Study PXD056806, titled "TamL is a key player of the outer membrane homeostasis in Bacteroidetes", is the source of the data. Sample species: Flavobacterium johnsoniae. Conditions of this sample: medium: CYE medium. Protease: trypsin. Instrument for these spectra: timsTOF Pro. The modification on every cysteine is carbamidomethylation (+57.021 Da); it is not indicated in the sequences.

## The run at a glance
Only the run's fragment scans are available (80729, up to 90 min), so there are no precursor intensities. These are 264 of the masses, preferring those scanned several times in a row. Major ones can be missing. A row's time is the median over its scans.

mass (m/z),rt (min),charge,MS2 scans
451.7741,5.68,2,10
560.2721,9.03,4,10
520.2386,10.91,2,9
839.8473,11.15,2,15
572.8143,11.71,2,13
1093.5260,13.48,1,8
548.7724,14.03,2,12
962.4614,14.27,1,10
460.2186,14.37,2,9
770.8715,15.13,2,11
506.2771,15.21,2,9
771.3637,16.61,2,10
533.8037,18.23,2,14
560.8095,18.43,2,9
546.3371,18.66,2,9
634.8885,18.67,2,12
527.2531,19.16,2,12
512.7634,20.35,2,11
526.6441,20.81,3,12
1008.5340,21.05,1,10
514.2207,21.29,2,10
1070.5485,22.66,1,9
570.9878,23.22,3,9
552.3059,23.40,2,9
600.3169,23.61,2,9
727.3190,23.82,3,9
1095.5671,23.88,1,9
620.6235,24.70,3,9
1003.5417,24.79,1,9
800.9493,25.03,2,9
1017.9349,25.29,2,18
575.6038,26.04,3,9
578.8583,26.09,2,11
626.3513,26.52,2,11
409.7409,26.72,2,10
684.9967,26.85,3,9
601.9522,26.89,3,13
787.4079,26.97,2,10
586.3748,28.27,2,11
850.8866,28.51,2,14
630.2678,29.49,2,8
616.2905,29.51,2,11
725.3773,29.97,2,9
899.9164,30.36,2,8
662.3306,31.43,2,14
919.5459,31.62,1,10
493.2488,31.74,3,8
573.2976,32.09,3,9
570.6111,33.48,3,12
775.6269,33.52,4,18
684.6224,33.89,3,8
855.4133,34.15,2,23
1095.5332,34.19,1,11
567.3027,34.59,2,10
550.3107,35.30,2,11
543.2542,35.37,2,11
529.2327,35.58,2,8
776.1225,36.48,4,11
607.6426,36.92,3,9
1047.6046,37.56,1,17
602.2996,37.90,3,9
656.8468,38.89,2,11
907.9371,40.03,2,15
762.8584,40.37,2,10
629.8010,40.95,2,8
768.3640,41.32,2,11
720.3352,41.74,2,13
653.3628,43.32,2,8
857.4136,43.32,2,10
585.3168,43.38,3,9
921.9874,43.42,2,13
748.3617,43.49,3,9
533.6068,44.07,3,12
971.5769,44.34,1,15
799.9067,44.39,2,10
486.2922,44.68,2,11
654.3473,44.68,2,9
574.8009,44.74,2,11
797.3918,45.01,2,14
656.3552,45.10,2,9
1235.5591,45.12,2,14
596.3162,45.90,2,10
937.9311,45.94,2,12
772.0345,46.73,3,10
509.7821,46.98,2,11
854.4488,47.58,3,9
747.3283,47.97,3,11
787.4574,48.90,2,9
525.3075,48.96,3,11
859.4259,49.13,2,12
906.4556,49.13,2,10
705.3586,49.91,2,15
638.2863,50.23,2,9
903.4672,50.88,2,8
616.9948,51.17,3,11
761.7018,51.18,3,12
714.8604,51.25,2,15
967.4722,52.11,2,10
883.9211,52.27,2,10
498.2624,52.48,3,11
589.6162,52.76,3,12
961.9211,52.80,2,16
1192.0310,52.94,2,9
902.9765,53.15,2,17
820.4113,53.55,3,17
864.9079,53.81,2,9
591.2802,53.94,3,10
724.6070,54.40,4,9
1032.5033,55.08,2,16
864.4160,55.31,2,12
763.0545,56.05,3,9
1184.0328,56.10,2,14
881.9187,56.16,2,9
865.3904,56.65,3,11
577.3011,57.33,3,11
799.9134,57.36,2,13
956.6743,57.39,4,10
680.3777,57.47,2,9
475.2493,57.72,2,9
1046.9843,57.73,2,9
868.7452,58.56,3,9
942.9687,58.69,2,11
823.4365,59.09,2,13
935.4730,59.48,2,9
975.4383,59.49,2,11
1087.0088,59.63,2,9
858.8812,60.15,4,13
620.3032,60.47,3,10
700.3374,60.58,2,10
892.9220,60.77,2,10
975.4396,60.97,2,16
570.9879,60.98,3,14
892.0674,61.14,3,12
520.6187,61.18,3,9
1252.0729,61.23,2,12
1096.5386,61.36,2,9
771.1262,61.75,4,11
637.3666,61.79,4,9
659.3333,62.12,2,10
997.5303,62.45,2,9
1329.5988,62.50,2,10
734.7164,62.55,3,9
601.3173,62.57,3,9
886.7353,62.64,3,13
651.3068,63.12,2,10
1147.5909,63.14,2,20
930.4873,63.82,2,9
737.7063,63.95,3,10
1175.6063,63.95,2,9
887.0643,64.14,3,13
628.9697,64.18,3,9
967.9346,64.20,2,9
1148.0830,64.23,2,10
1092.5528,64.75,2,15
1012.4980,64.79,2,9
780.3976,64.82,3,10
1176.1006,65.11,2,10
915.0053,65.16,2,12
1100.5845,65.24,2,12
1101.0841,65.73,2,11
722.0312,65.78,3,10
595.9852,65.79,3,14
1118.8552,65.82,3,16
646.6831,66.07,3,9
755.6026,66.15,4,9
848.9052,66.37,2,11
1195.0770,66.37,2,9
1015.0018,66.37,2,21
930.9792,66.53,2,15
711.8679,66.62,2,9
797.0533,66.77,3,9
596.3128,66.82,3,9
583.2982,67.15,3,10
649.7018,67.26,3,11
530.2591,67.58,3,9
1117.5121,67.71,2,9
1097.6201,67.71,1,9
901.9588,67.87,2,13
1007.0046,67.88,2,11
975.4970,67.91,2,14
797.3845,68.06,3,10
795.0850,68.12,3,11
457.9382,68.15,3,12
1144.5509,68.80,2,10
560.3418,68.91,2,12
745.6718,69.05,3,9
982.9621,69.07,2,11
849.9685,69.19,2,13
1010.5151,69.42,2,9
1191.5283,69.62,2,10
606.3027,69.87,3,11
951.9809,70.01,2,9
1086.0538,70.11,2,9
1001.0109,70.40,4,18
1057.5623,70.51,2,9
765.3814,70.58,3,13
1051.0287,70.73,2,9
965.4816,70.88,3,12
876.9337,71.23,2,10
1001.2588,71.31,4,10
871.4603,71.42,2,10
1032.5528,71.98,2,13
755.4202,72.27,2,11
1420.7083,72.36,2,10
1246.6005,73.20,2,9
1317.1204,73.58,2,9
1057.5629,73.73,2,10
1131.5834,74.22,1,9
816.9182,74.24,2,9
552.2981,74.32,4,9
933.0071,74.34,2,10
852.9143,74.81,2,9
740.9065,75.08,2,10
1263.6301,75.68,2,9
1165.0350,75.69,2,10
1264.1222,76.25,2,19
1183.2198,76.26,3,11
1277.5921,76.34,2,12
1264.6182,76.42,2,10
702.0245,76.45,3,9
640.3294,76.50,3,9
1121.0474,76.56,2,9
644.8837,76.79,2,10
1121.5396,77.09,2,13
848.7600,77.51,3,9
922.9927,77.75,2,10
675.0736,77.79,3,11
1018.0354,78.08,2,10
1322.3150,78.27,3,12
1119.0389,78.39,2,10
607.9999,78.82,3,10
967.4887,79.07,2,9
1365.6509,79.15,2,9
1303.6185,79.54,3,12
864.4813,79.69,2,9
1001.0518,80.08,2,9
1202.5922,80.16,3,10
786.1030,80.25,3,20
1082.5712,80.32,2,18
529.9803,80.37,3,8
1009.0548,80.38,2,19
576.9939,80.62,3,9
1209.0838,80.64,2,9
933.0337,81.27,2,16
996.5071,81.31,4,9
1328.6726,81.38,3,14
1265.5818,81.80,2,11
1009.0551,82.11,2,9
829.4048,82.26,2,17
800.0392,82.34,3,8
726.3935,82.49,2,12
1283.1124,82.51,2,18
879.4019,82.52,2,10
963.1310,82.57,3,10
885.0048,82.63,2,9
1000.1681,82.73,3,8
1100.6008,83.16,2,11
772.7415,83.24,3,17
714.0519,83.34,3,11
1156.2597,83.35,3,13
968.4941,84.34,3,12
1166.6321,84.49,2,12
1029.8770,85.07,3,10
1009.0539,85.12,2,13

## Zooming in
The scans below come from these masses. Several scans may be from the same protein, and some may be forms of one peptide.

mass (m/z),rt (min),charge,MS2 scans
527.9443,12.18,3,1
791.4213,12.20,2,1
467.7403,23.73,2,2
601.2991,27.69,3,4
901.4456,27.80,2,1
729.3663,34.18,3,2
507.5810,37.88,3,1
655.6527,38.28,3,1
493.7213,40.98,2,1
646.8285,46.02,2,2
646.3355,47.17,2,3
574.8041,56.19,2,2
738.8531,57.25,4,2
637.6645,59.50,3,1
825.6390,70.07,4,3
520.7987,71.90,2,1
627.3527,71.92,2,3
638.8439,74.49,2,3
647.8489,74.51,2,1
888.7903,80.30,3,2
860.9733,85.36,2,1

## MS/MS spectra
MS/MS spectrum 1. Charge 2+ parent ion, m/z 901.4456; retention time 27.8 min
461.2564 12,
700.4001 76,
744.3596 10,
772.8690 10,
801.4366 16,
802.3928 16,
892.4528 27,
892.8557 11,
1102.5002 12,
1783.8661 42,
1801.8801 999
Matched peaks: y6 700.4001, y13 2+ 744.3596, y14 2+ 772.8690, y7 801.4366, precursor-H2O 2+ 892.4528, b11 1102.5002, precursor 1801.8801
Sequences that fit:
- SIGGSNYGQHTPEVVTR, fairly high
Protein: Starch-binding associating with outer membrane (SAMN05444388_11738, A0A1M5VFK1)

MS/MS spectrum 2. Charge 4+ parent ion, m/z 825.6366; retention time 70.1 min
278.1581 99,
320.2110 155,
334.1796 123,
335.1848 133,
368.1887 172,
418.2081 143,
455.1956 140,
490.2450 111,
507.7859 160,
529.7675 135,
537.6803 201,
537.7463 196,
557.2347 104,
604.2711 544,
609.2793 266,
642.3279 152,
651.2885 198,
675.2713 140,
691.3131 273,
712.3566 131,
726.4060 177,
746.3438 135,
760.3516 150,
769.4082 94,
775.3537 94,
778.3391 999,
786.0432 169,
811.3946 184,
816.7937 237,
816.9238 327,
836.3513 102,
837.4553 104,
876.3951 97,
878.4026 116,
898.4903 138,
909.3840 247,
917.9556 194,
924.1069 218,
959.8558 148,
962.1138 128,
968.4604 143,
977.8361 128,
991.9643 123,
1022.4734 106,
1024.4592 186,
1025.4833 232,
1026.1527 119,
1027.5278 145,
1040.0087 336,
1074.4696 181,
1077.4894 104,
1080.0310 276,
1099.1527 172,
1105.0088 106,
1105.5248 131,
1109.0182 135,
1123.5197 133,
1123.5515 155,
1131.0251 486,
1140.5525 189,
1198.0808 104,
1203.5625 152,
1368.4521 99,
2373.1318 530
Matched peaks: y2 278.1581, y8 2+ 455.1956, b10-H2O 2+ 537.7463, y5 604.2711, b6-H2O 609.2793, b12-NH3 2+ 651.2885, y6 691.3131, b7-H2O 746.3438, y20 3+ 760.3516, b14-NH3 2+ 775.3537, y7 778.3391, y8 909.3840, y16 2+ 917.9556, y9 1022.4734, y18 2+ 1040.0087, b10-H2O 1074.4696, b19-H2O 2+ 1080.0310, y10-H2O 1105.5248, y10 1123.5197, b20-NH3 2+ 1131.0251, b21-H2O 2373.1318
Sequences that fit:
- EPATDLHEQAEPFTRPDLETIMSSPDNMK, fairly high
Protein: Aminopeptidase N-like protein peptidase family M1 (Fjoh_3437, A5FEB2)

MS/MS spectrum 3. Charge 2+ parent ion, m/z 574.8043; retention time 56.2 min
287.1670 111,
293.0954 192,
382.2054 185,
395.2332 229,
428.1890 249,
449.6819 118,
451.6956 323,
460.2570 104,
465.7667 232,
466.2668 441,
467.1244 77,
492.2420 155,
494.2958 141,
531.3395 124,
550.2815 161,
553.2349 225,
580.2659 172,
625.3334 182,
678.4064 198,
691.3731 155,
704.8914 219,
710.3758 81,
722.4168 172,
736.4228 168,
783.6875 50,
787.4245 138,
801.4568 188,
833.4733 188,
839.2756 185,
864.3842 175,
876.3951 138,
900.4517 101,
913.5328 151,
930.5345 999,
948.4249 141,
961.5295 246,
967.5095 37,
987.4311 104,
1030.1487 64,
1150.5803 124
Matched peaks: y3 395.2332, y8 2+ 465.7667, y4 494.2958, y6 736.4228, y7 833.4733, y8 930.5345
Sequences that fit:
- M(+15.99)APPIEVFTK, high
Protein: Starch-binding associating with outer membrane (SAMN05444388_11738, A0A1M5VFK1)

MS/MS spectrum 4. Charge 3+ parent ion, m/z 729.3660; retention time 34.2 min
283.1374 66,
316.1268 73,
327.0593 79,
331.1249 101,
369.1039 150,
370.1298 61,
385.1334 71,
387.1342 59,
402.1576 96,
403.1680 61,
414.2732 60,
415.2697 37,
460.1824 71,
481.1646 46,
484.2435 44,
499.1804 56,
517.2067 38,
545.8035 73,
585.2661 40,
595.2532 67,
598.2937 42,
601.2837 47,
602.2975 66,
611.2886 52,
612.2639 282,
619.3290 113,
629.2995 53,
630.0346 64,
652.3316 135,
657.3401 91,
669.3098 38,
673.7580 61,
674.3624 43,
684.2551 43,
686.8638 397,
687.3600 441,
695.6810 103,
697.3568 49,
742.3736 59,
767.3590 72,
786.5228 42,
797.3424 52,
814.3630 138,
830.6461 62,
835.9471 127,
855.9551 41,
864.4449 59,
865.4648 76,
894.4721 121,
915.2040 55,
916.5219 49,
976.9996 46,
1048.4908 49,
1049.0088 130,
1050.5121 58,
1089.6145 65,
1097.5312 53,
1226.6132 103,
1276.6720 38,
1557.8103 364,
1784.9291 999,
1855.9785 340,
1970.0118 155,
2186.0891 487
Matched peaks: b3 331.1249, b4-NH3 385.1334, b4 402.1576, y4 414.2732, b6-NH3 499.1804, b7-H2O 611.2886, b7-NH3 612.2639, y19 3+ 619.3290, b7 629.2995, y20 3+ 657.3401, y13 2+ 686.8638, y13 2+ isotope 687.3600, y21 3+ 695.6810, y14-NH3 2+ 742.3736, b9-NH3 797.3424, b9 814.3630, y16 2+ 835.9471, y17-NH3 2+ 855.9551, y17 2+ 864.4449, y20-NH3 2+ 976.9996, y10 1089.6145, y15 1557.8103, y18 1784.9291, y19 1855.9785, y20 1970.0118, precursor 2186.0891
Sequences that fit:
- TDNAGGLGQPN(+0.98)AASTRPYPVAK, medium
Protein: Starch-binding associating with outer membrane (SAMN05444388_11738, A0A1M5VFK1), if the peptide is right

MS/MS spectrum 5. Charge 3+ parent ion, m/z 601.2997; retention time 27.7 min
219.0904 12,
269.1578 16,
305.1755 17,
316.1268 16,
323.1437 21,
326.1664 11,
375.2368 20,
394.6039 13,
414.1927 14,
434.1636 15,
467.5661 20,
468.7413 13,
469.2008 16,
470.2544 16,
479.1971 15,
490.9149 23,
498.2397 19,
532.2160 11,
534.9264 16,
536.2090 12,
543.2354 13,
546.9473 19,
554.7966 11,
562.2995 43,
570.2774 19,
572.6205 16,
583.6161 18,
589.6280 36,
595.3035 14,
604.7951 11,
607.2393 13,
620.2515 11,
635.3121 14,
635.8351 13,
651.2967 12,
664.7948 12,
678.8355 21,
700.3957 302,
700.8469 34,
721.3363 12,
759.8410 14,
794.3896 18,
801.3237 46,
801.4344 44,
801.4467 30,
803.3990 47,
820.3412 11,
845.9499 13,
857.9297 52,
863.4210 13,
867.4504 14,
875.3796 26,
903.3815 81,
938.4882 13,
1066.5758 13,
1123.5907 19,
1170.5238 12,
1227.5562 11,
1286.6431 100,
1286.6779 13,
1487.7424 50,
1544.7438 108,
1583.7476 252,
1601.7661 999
Matched peaks: internal GGSN 316.1268, internal GQH 323.1437, y3 375.2368, b6-H2O 498.2397, b11-NH3 2+ 543.2354, y10 2+ 562.2995, precursor-H2O 3+ 595.3035, y11-NH3 2+ 635.3121, b13 2+ 664.7948, y6 700.3957, y12 2+ 700.8469, y7 801.4467, y16 2+ 857.9297, y8 938.4882, y9 1066.5758, y10 1123.5907, y11 1286.6431, y13 1487.7424, y14 1544.7438, y15-H2O 1583.7476, y15 1601.7661
Sequences that fit:
- SIGGSNYGQHTPEVVTR, high
Protein: Starch-binding associating with outer membrane (SAMN05444388_11738, A0A1M5VFK1)

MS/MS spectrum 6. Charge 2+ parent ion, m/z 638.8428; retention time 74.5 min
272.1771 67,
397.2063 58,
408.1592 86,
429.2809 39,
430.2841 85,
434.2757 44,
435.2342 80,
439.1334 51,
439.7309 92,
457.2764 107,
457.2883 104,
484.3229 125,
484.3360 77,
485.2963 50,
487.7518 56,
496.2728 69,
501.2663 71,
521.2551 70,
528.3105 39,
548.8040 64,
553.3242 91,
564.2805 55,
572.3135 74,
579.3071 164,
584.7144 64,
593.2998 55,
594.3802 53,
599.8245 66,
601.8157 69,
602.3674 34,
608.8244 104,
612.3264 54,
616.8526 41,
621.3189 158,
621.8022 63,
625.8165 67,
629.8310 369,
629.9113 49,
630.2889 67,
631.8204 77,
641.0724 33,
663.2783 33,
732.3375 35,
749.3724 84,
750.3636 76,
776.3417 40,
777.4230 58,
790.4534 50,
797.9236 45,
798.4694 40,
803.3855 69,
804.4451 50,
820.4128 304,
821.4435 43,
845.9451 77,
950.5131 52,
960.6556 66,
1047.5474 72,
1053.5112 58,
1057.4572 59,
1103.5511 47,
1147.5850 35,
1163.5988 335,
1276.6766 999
Matched peaks: y2 272.1771, y3 435.2342, b4 457.2764, b5 528.3105, y4 621.3189, precursor-H2O 2+ 629.8310, y5-NH3 732.3375, y5 749.3724, y6-NH3 803.3855, y6 820.4128, y9 1163.5988, precursor 1276.6766
Sequences that fit:
- IFT(-18.01)IAQWYPR, fairly high
Protein: Aminopeptidase N-like protein peptidase family M1 (Fjoh_3437, A5FEB2)

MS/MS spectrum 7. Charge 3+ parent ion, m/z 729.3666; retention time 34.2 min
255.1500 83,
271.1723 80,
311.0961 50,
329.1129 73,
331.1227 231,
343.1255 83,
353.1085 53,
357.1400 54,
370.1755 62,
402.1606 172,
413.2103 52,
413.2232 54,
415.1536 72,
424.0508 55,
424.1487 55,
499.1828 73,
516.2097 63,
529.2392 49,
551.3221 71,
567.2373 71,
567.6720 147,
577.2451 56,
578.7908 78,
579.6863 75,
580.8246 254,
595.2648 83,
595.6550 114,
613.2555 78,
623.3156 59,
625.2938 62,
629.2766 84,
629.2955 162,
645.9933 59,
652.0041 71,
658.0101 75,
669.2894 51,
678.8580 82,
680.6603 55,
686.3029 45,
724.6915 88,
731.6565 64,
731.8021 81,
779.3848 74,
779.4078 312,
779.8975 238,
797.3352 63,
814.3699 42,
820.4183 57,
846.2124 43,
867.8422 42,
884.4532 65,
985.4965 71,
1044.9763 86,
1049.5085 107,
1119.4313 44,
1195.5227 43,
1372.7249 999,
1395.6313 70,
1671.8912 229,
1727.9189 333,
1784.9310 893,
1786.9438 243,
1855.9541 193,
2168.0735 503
Matched peaks: b3 331.1227, b4 402.1606, b6-NH3 499.1828, b6 516.2097, y11 2+ 580.8246, b7 629.2955, b8-NH3 669.2894, b8 686.3029, y15 2+ 779.4078, b9-NH3 797.3352, b9 814.3699, y18-NH3 2+ 884.4532, y20 2+ 985.4965, y13 1372.7249, y17 1727.9189, y18 1784.9310, y19 1855.9541
Sequences that fit:
- TDNAGGLGQPN(+0.98)AASTRPYPVAK, fairly high
Protein: Starch-binding associating with outer membrane (SAMN05444388_11738, A0A1M5VFK1)

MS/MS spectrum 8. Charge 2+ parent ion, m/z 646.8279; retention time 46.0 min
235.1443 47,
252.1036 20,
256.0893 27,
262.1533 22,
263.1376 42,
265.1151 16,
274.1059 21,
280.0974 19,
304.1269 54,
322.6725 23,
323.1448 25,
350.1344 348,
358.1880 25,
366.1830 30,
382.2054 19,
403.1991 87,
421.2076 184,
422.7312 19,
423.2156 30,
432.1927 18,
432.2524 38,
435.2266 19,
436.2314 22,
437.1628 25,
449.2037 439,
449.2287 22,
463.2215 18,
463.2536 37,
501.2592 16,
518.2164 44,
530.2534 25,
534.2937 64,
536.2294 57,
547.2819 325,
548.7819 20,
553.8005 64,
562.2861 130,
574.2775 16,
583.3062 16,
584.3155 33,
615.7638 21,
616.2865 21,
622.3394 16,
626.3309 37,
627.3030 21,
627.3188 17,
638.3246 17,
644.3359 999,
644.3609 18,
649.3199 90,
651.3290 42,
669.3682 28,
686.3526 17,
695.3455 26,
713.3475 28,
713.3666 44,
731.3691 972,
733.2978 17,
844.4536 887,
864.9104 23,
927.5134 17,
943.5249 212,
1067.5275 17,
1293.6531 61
Matched peaks: internal YV-CO 235.1443, y2 262.1533, internal YV 263.1376, y6 2+ 322.6725, b3 350.1344, y7 2+ 366.1830, a4 421.2076, y8 2+ 422.7312, y4 432.2524, b4 449.2037, y9-H2O 2+ 463.2536, y5-NH3 530.2534, a5 534.2937, y5 547.2819, y10 2+ 553.8005, b5 562.2861, y6-H2O 626.3309, y6-NH3 627.3030, precursor-NH3 2+ 638.3246, y6 644.3359, b6 649.3199, y7-H2O 713.3666, y7 731.3691, y8 844.4536, y9 943.5249
Sequences that fit:
- ADYVISPN(+0.98)GISR, fairly high
Protein: Starch-binding associating with outer membrane (SAMN05444388_11738, A0A1M5VFK1)

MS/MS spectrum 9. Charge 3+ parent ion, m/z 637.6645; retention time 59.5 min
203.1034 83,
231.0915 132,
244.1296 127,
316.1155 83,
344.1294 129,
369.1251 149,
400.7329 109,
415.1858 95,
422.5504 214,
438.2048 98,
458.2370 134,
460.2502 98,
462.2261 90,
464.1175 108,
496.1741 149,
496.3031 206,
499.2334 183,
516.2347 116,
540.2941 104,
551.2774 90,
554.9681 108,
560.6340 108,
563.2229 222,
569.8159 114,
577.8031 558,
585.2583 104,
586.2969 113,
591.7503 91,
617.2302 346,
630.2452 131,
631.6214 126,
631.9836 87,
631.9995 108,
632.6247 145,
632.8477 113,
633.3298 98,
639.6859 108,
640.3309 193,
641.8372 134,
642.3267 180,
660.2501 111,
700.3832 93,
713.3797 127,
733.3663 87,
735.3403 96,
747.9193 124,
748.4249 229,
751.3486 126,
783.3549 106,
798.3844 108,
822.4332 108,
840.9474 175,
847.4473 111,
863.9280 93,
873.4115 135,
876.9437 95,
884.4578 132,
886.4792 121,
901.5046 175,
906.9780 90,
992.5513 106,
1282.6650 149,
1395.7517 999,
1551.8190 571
Matched peaks: a2 203.1034, internal EQ(+0.98)G 316.1155, internal EQ(+0.98)GV 415.1858, y4 496.3031, b5 516.2347, y9-H2O 2+ 540.2941, y10 2+ 577.8031, precursor-NH3 3+ 631.9836, y11-NH3 2+ 633.3298, y11 2+ 641.8372, y5-NH3 642.3267, b14-NH3 2+ 735.3403, y13 2+ 747.9193, y15 2+ 840.9474, y11 1282.6650, y12 1395.7517, y14 1551.8190
Sequences that fit:
- TEQ(+0.98)GVIQGLTSHYAHLR, medium
Protein: Starch-binding associating with outer membrane (SAMN05444388_11738, A0A1M5VFK1), if the peptide is right

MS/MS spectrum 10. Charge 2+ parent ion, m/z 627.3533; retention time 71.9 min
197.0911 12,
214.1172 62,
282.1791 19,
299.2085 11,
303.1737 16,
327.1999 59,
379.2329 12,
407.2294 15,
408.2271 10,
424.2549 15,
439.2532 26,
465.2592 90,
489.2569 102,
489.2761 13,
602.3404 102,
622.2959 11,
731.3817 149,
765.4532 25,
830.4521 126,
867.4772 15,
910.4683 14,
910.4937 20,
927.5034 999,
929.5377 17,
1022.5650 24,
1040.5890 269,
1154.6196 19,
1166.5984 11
Matched peaks: b2-NH3 197.0911, b2 214.1172, a3 299.2085, y2 303.1737, b3 327.1999, b4-NH3 407.2294, b4 424.2549, internal LPVE 439.2532, y3 489.2569, y4 602.3404, y5 731.3817, b7 765.4532, y6 830.4521, y7-NH3 910.4683, y7 927.5034, y8 1040.5890, y9 1154.6196
Sequences that fit:
- VNLPVEIWQR, high
Protein: Aminopeptidase N-like protein peptidase family M1 (Fjoh_3437, A5FEB2)

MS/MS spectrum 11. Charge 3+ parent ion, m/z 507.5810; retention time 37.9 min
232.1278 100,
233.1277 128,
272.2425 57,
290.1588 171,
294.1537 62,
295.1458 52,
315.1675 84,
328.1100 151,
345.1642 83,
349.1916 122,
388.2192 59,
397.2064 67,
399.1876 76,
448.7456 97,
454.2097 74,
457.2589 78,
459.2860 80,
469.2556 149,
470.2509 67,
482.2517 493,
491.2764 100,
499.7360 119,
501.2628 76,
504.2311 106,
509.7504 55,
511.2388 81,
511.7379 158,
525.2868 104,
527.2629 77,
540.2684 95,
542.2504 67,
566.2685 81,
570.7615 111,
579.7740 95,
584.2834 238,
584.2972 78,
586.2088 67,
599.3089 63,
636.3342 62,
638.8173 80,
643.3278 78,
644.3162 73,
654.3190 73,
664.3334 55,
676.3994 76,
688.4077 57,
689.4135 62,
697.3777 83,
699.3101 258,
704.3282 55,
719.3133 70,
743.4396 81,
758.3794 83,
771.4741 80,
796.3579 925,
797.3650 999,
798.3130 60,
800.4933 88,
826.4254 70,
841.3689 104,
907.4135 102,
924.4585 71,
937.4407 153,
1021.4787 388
Matched peaks: b5-H2O 2+ 290.1588, y7-NH3 2+ 454.2097, y3 469.2556, b4-H2O 482.2517, internal KHPQ 491.2764, y8 2+ 511.2388, y4-H2O 566.2685, y9-H2O 2+ 570.7615, y9 2+ 579.7740, y4 584.2834, y5 699.3101, y6 796.3579, b8 937.4407, y8 1021.4787
Sequences that fit:
- AYKHPQPDDFFR, high
Protein: Aminopeptidase N-like protein peptidase family M1 (Fjoh_3437, A5FEB2)

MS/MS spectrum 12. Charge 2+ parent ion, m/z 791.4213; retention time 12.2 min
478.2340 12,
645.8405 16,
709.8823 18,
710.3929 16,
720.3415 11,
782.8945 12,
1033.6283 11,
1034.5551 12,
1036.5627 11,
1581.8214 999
Matched peaks: b4 478.2340, y12 2+ 645.8405, y13 2+ 709.8823, precursor-NH3 2+ 782.8945, precursor 1581.8214
Sequences that fit:
- YKDAANSDKTVTIR, low
Protein: Aminopeptidase N-like protein peptidase family M1 (Fjoh_3437, A5FEB2), if the peptide is right

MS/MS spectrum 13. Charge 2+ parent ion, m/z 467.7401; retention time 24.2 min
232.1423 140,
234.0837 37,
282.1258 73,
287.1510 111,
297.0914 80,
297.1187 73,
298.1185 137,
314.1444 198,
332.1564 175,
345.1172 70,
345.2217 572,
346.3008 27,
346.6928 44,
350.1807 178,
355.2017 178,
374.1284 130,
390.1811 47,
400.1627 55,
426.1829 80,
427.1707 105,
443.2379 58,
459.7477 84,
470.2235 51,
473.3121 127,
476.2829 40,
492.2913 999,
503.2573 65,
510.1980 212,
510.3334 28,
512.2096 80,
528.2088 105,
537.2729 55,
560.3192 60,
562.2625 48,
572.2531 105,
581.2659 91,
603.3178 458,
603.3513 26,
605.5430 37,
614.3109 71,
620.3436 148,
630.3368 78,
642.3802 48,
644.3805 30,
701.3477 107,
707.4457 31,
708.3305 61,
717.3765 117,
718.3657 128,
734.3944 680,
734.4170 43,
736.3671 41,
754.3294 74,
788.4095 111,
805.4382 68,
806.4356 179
Matched peaks: y2 232.1423, b3-H2O 297.1187, internal ANQ 314.1444, y3 345.2217, y4 492.2913, internal NQFL 503.2573, b5-H2O 572.2531, y5-NH3 603.3178, y5 620.3436, y6-NH3 717.3765, y6 734.3944, y7-NH3 788.4095, y7 805.4382
Sequences that fit:
- EANQFLGR, high
Protein: Starch-binding associating with outer membrane (SAMN05444388_11738, A0A1M5VFK1)

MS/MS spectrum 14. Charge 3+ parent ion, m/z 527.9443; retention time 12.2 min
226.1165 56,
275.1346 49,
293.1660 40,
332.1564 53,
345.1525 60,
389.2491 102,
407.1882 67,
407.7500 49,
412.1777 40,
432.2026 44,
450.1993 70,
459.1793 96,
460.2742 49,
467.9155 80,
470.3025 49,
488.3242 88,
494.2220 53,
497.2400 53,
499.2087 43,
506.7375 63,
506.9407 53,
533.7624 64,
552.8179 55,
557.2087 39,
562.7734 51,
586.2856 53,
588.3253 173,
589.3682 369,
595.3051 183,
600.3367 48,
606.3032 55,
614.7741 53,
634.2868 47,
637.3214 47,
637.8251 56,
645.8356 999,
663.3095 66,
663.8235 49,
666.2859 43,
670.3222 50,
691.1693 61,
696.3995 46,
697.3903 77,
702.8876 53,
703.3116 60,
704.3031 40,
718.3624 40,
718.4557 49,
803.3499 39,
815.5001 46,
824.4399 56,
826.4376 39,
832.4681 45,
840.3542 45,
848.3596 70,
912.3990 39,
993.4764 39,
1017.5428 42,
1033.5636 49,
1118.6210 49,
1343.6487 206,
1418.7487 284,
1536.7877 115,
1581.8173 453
Matched peaks: b5 2+ 275.1346, b6 2+ 332.1564, y3 389.2491, b3 407.1882, y7-H2O 2+ 407.7500, y4-H2O 470.3025, y4 488.3242, b9 2+ 497.2400, y11 2+ 588.3253, y5 589.3682, y12-NH3 2+ 637.3214, y12-NH3 2+ isotope 637.8251, y12 2+ 645.8356, b6 663.3095, b9 993.4764, y9 1033.5636, y13 1418.7487, precursor 1581.8173
Sequences that fit:
- YKDAANSDKTVTIR, high
Protein: Aminopeptidase N-like protein peptidase family M1 (Fjoh_3437, A5FEB2)

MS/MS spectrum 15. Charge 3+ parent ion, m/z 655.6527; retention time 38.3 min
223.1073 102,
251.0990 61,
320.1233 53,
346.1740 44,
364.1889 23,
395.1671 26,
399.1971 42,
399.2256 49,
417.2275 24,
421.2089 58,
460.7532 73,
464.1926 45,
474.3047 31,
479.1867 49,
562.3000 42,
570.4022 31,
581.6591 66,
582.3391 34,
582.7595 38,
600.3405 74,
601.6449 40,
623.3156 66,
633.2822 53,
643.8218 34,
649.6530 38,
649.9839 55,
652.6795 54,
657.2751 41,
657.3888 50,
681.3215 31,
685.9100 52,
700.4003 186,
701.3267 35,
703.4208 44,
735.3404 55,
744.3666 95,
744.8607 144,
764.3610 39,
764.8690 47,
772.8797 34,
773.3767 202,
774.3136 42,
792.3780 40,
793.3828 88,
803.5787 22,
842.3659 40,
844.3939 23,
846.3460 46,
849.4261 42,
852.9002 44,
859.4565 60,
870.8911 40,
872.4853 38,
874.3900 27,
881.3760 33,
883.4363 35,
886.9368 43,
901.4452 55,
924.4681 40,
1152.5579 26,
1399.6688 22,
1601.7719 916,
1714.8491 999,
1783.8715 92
Compared with scan 5, the neutral mass is about 163.06 Da heavier. Recurring here: that scan's y6, y10 2+ and y15.
Matched peaks: a2 223.1073, b2 251.0990, b3-H2O 346.1740, b3 364.1889, b4 421.2089, y8-H2O 2+ 460.7532, y4 474.3047, y10 2+ 562.3000, b11 2+ 582.7595, b12 2+ 633.2822, y11 2+ 643.8218, precursor-H2O 3+ 649.6530, precursor-NH3 3+ 649.9839, y6 700.4003, y13 2+ 744.3666, y14-NH3 2+ 764.3610, y14-NH3 2+ isotope 764.8690, y14 2+ 772.8797, y15-H2O 2+ 792.3780, b8 842.3659, y16-NH3 2+ 849.4261, b9-H2O 881.3760, y17 2+ 901.4452, y15 1601.7719, y16 1714.8491, y17-H2O 1783.8715
Sequences that fit:
- YSIGGSNYGQHTPEVVTR, high
Protein: Starch-binding associating with outer membrane (SAMN05444388_11738, A0A1M5VFK1)

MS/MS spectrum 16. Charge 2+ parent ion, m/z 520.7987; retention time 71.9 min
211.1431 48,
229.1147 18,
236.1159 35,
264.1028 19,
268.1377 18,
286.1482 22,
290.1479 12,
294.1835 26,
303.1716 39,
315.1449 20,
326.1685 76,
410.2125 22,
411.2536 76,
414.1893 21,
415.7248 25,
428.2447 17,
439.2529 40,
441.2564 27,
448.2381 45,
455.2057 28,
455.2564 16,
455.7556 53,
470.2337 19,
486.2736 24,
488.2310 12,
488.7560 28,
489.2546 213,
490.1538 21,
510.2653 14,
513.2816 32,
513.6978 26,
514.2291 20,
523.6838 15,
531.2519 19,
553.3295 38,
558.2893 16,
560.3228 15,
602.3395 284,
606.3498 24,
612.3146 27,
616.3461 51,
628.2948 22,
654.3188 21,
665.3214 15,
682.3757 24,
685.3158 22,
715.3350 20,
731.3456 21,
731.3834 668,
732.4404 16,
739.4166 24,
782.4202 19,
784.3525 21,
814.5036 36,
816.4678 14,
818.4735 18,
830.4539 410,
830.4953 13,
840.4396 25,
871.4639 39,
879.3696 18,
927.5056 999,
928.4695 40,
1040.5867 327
Compared with scan 10, the neutral mass is about 213.11 Da lighter. The peaks in common include scan 10's y2, y3, y4, y5, y6 and y7. Moved by the same mass: that scan's b4 to 211.1431 (b2 here).
Matched peaks: b2 211.1431, y2-NH3 286.1482, y2 303.1716, internal WQ 315.1449, internal PVE 326.1685, y6 2+ 415.7248, b4 439.2529, y7-H2O 2+ 455.2564, y3 489.2546, y4 602.3395, y5 731.3834, y6 830.4539, y7 927.5056, precursor 1040.5867
Sequences that fit:
- LPVEIWQR, high
Protein: Aminopeptidase N-like protein peptidase family M1 (Fjoh_3437, A5FEB2)

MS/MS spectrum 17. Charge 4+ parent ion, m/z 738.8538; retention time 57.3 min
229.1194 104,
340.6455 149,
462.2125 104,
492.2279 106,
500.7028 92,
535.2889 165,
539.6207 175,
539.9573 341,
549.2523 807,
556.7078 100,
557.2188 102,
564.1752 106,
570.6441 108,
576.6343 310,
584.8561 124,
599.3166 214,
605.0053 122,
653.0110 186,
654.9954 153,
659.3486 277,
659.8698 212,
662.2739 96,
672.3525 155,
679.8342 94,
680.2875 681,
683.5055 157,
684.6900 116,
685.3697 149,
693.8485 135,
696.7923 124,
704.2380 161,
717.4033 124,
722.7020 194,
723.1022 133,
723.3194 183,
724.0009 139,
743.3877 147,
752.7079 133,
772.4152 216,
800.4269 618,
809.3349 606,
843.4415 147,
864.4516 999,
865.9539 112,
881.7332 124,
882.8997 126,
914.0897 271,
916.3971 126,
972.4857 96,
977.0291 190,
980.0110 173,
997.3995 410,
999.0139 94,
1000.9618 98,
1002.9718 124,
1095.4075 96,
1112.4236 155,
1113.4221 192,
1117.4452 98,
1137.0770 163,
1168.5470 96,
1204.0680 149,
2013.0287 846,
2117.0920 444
Matched peaks: internal ID 229.1194, y6 2+ 340.6455, y4 462.2125, y5 549.2523, y10 2+ 556.7078, b15 3+ 576.6343, b11 2+ 659.3486, y6-H2O 662.2739, y6 680.2875, y13-H2O 2+ 696.7923, b14 2+ 800.4269, y7 809.3349, b15 2+ 864.4516, y9 997.3995, y10-NH3 1095.4075, y10 1112.4236, y10 isotope 1113.4221, b20 2+ 1137.0770, b18 2013.0287
Sequences that fit:
- TIDAHHYLRPIPQGQLDGMEMSADEK, fairly high
Protein: Starch-binding associating with outer membrane (SAMN05444388_11738, A0A1M5VFK1)

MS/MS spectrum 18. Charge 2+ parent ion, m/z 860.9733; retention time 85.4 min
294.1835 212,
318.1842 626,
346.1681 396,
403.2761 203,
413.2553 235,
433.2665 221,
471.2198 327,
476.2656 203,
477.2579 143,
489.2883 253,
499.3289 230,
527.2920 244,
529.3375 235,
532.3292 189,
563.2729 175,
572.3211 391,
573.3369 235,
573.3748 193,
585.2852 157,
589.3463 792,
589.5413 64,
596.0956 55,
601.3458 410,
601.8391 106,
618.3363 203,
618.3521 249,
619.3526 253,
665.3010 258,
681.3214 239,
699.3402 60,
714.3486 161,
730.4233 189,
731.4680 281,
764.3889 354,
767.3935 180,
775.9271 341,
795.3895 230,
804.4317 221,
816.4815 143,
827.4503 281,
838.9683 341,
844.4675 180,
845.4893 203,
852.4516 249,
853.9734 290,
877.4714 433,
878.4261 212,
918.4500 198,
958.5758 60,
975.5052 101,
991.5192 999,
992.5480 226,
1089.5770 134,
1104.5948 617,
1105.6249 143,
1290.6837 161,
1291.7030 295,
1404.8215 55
Matched peaks: y2 294.1835, b3 318.1842, b4-H2O 413.2553, internal NLDQ 471.2198, b6 730.4233, y6 764.3889, y12-NH3 2+ 767.3935, y12 2+ 775.9271, y13 2+ 804.4317, b7-NH3 827.4503, b7 844.4675, precursor-NH3 2+ 852.4516, y7 877.4714, y8 991.5192, y9 1104.5948, y10 1290.6837
Sequences that fit:
- LGFLWLNLDQNLFK, high
Protein: Aminopeptidase N-like protein peptidase family M1 (Fjoh_3437, A5FEB2)

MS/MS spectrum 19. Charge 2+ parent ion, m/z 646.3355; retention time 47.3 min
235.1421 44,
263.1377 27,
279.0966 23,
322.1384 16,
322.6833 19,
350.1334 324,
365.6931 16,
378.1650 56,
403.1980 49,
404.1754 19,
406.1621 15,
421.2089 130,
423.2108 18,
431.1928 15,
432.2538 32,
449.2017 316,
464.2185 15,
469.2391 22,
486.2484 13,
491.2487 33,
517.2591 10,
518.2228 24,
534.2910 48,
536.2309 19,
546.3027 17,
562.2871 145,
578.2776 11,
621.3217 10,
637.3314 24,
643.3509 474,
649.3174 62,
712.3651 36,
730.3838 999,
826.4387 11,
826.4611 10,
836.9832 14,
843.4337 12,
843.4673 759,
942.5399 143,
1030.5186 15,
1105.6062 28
Against scan 8, this peptide measures about 0.98 Da lighter. Recurring here: that scan's b3, b4, b5, b6 and y4. Shifted by that mass, divided by the ion's charge: that scan's y5 to 546.3027, y6 to 643.3509, y7 to 730.3838, y7 2+ to 365.6931, y8 to 843.4673.
Matched peaks: internal YV-CO 235.1421, internal YV 263.1377, internal DY 279.0966, a3 322.1384, b3 350.1334, y7 2+ 365.6931, internal DYV 378.1650, a4 421.2089, b4-H2O 431.1928, y4 432.2538, b4 449.2017, internal PNGIS 469.2391, internal DYVI 491.2487, a5 534.2910, y5 546.3027, b5 562.2871, a6 621.3217, precursor-H2O 2+ 637.3314, y6 643.3509, b6 649.3174, y7-H2O 712.3651, y7 730.3838, y8-NH3 826.4387, y8 843.4673, y9 942.5399, b10 1030.5186, y10 1105.6062
Sequences that fit:
- ADYVISPNGISR, high
Protein: Starch-binding associating with outer membrane (SAMN05444388_11738, A0A1M5VFK1)

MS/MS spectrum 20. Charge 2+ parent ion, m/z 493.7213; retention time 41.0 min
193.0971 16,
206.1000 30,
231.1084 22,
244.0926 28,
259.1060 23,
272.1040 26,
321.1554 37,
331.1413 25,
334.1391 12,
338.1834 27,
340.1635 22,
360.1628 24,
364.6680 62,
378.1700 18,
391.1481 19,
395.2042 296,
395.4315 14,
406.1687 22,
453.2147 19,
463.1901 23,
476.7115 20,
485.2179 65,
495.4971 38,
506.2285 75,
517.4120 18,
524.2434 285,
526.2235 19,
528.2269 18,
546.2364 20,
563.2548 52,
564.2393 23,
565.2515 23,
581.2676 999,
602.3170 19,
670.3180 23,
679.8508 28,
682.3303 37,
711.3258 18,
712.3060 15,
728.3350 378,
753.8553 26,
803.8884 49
Matched peaks: a2 231.1084, internal GEG 244.0926, b2 259.1060, y2-NH3 321.1554, internal FGE 334.1391, y2 338.1834, y6 2+ 364.6680, y3-NH3 378.1700, y3 395.2042, b3 406.1687, b4 463.1901, precursor-NH3 2+ 485.2179, y4-H2O 506.2285, y4 524.2434, y5-H2O 563.2548, y5-NH3 564.2393, y5 581.2676, y6 728.3350
Sequences that fit:
- (-18.01)-EFFGEGYR, medium
Protein: Starch-binding associating with outer membrane (SAMN05444388_11738, A0A1M5VFK1), if the peptide is right

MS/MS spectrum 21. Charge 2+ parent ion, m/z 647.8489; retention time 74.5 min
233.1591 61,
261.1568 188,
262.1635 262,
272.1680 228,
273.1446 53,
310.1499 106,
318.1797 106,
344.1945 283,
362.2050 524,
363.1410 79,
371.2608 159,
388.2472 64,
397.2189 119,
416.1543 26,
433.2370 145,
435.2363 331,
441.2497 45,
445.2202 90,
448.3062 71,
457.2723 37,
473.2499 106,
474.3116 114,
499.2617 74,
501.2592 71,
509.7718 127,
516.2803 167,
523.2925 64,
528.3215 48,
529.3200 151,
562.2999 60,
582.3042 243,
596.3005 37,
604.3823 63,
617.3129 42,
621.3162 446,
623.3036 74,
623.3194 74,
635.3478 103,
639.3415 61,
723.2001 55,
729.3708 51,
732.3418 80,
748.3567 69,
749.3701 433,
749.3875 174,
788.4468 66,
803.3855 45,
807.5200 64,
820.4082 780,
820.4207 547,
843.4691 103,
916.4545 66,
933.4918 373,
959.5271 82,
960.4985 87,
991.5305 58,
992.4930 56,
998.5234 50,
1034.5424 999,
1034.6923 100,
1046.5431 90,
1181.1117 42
Relative to scan 6, this peptide measures about 18.01 Da heavier. The peaks in common include scan 6's y3, y4, y5 and y6.
Matched peaks: b2 261.1568, y2 272.1680, b3-H2O 344.1945, b3 362.2050, y3 435.2363, b4-H2O 457.2723, internal IAQW 499.2617, b5-H2O 528.3215, y9-H2O 2+ 582.3042, y4 621.3162, precursor-NH3 2+ 639.3415, y5-NH3 732.3418, y5 749.3701, y6-NH3 803.3855, y6 820.4082, y7-NH3 916.4545, y7 933.4918, y8 1034.5424
Sequences that fit:
- IFTIAQWYPR, high
Protein: Aminopeptidase N-like protein peptidase family M1 (Fjoh_3437, A5FEB2)

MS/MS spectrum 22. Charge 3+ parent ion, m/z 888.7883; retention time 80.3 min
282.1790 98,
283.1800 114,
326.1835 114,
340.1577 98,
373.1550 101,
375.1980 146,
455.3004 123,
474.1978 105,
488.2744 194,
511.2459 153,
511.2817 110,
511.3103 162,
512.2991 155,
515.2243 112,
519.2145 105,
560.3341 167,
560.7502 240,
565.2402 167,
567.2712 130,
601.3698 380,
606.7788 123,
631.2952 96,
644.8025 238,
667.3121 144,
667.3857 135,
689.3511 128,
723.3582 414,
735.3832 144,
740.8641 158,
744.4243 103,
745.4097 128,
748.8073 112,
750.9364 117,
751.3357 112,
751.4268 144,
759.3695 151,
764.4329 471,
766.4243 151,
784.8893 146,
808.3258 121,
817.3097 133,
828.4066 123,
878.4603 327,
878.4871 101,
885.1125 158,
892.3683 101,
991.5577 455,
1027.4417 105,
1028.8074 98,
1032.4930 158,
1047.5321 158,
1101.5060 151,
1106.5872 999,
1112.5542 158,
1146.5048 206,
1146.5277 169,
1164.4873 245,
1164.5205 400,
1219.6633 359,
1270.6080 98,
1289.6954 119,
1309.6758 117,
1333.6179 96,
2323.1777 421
Matched peaks: internal PAI 282.1790, y3 375.1980, y4 488.2744, y5 601.3698, y13 2+ 750.9364, y6 764.4329, y7 878.4603, y16-H2O 2+ 878.4871, y8 991.5577, y9 1106.5872, b12-H2O 1146.5048, b12 1164.5205, y10 1219.6633
Sequences that fit:
- IADNSAAM(+15.99)TTATPAIIDINYILAER, fairly high
Protein: Starch-binding associating with outer membrane (SAMN05444388_11738, A0A1M5VFK1)

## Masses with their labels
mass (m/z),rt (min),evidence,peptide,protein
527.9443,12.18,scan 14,YKDAANSDKTVTIR,Aminopeptidase N-like protein peptidase family M1 (A5FEB2)
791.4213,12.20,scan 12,YKDAANSDKTVTIR (uncertain),"Aminopeptidase N-like protein peptidase family M1 (A5FEB2), if the peptide is right"
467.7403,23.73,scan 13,EANQFLGR,Starch-binding associating with outer membrane (A0A1M5VFK1)
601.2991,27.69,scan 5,SIGGSNYGQHTPEVVTR,Starch-binding associating with outer membrane (A0A1M5VFK1)
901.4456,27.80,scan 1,SIGGSNYGQHTPEVVTR,Starch-binding associating with outer membrane (A0A1M5VFK1)
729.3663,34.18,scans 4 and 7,TDNAGGLGQPN(+0.98)AASTRPYPVAK,Starch-binding associating with outer membrane (A0A1M5VFK1)
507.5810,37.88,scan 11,AYKHPQPDDFFR,Aminopeptidase N-like protein peptidase family M1 (A5FEB2)
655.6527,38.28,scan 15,YSIGGSNYGQHTPEVVTR,Starch-binding associating with outer membrane (A0A1M5VFK1)
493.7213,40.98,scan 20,(-18.01)-EFFGEGYR (uncertain),"Starch-binding associating with outer membrane (A0A1M5VFK1), if the peptide is right"
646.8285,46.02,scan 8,ADYVISPN(+0.98)GISR,Starch-binding associating with outer membrane (A0A1M5VFK1)
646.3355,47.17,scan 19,ADYVISPNGISR,Starch-binding associating with outer membrane (A0A1M5VFK1)
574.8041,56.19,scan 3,M(+15.99)APPIEVFTK,Starch-binding associating with outer membrane (A0A1M5VFK1)
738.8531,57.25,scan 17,TIDAHHYLRPIPQGQLDGMEMSADEK,Starch-binding associating with outer membrane (A0A1M5VFK1)
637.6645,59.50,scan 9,TEQ(+0.98)GVIQGLTSHYAHLR (uncertain),"Starch-binding associating with outer membrane (A0A1M5VFK1), if the peptide is right"
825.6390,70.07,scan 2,EPATDLHEQAEPFTRPDLETIMSSPDNMK,Aminopeptidase N-like protein peptidase family M1 (A5FEB2)
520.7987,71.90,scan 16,LPVEIWQR,Aminopeptidase N-like protein peptidase family M1 (A5FEB2)
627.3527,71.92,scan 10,VNLPVEIWQR,Aminopeptidase N-like protein peptidase family M1 (A5FEB2)
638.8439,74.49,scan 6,IFT(-18.01)IAQWYPR,Aminopeptidase N-like protein peptidase family M1 (A5FEB2)
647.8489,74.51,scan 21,IFTIAQWYPR,Aminopeptidase N-like protein peptidase family M1 (A5FEB2)
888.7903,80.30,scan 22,IADNSAAM(+15.99)TTATPAIIDINYILAER,Starch-binding associating with outer membrane (A0A1M5VFK1)
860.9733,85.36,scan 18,LGFLWLNLDQNLFK,Aminopeptidase N-like protein peptidase family M1 (A5FEB2)

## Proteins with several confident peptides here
- Scans 1, 3, 5, 7, 8, 13, 15, 17, 19 and 22: 8 peptides of Starch-binding associating with outer membrane (SAMN05444388_11738, A0A1M5VFK1). These scans cover residues 348-355, 360-369, 451-462, 476-497, 544-568 and 595-638 of its 646 residues. Scans 4, 9 and 20 may belong here too.
- Scans 2, 6, 10, 11, 14, 16, 18 and 21: 7 peptides of Aminopeptidase N-like protein peptidase family M1 (Fjoh_3437, A5FEB2). These scans cover residues 103-116, 214-223, 284-297, 468-496, 537-548 and 618-627 of its 756 residues. Scan 12 may belong here too.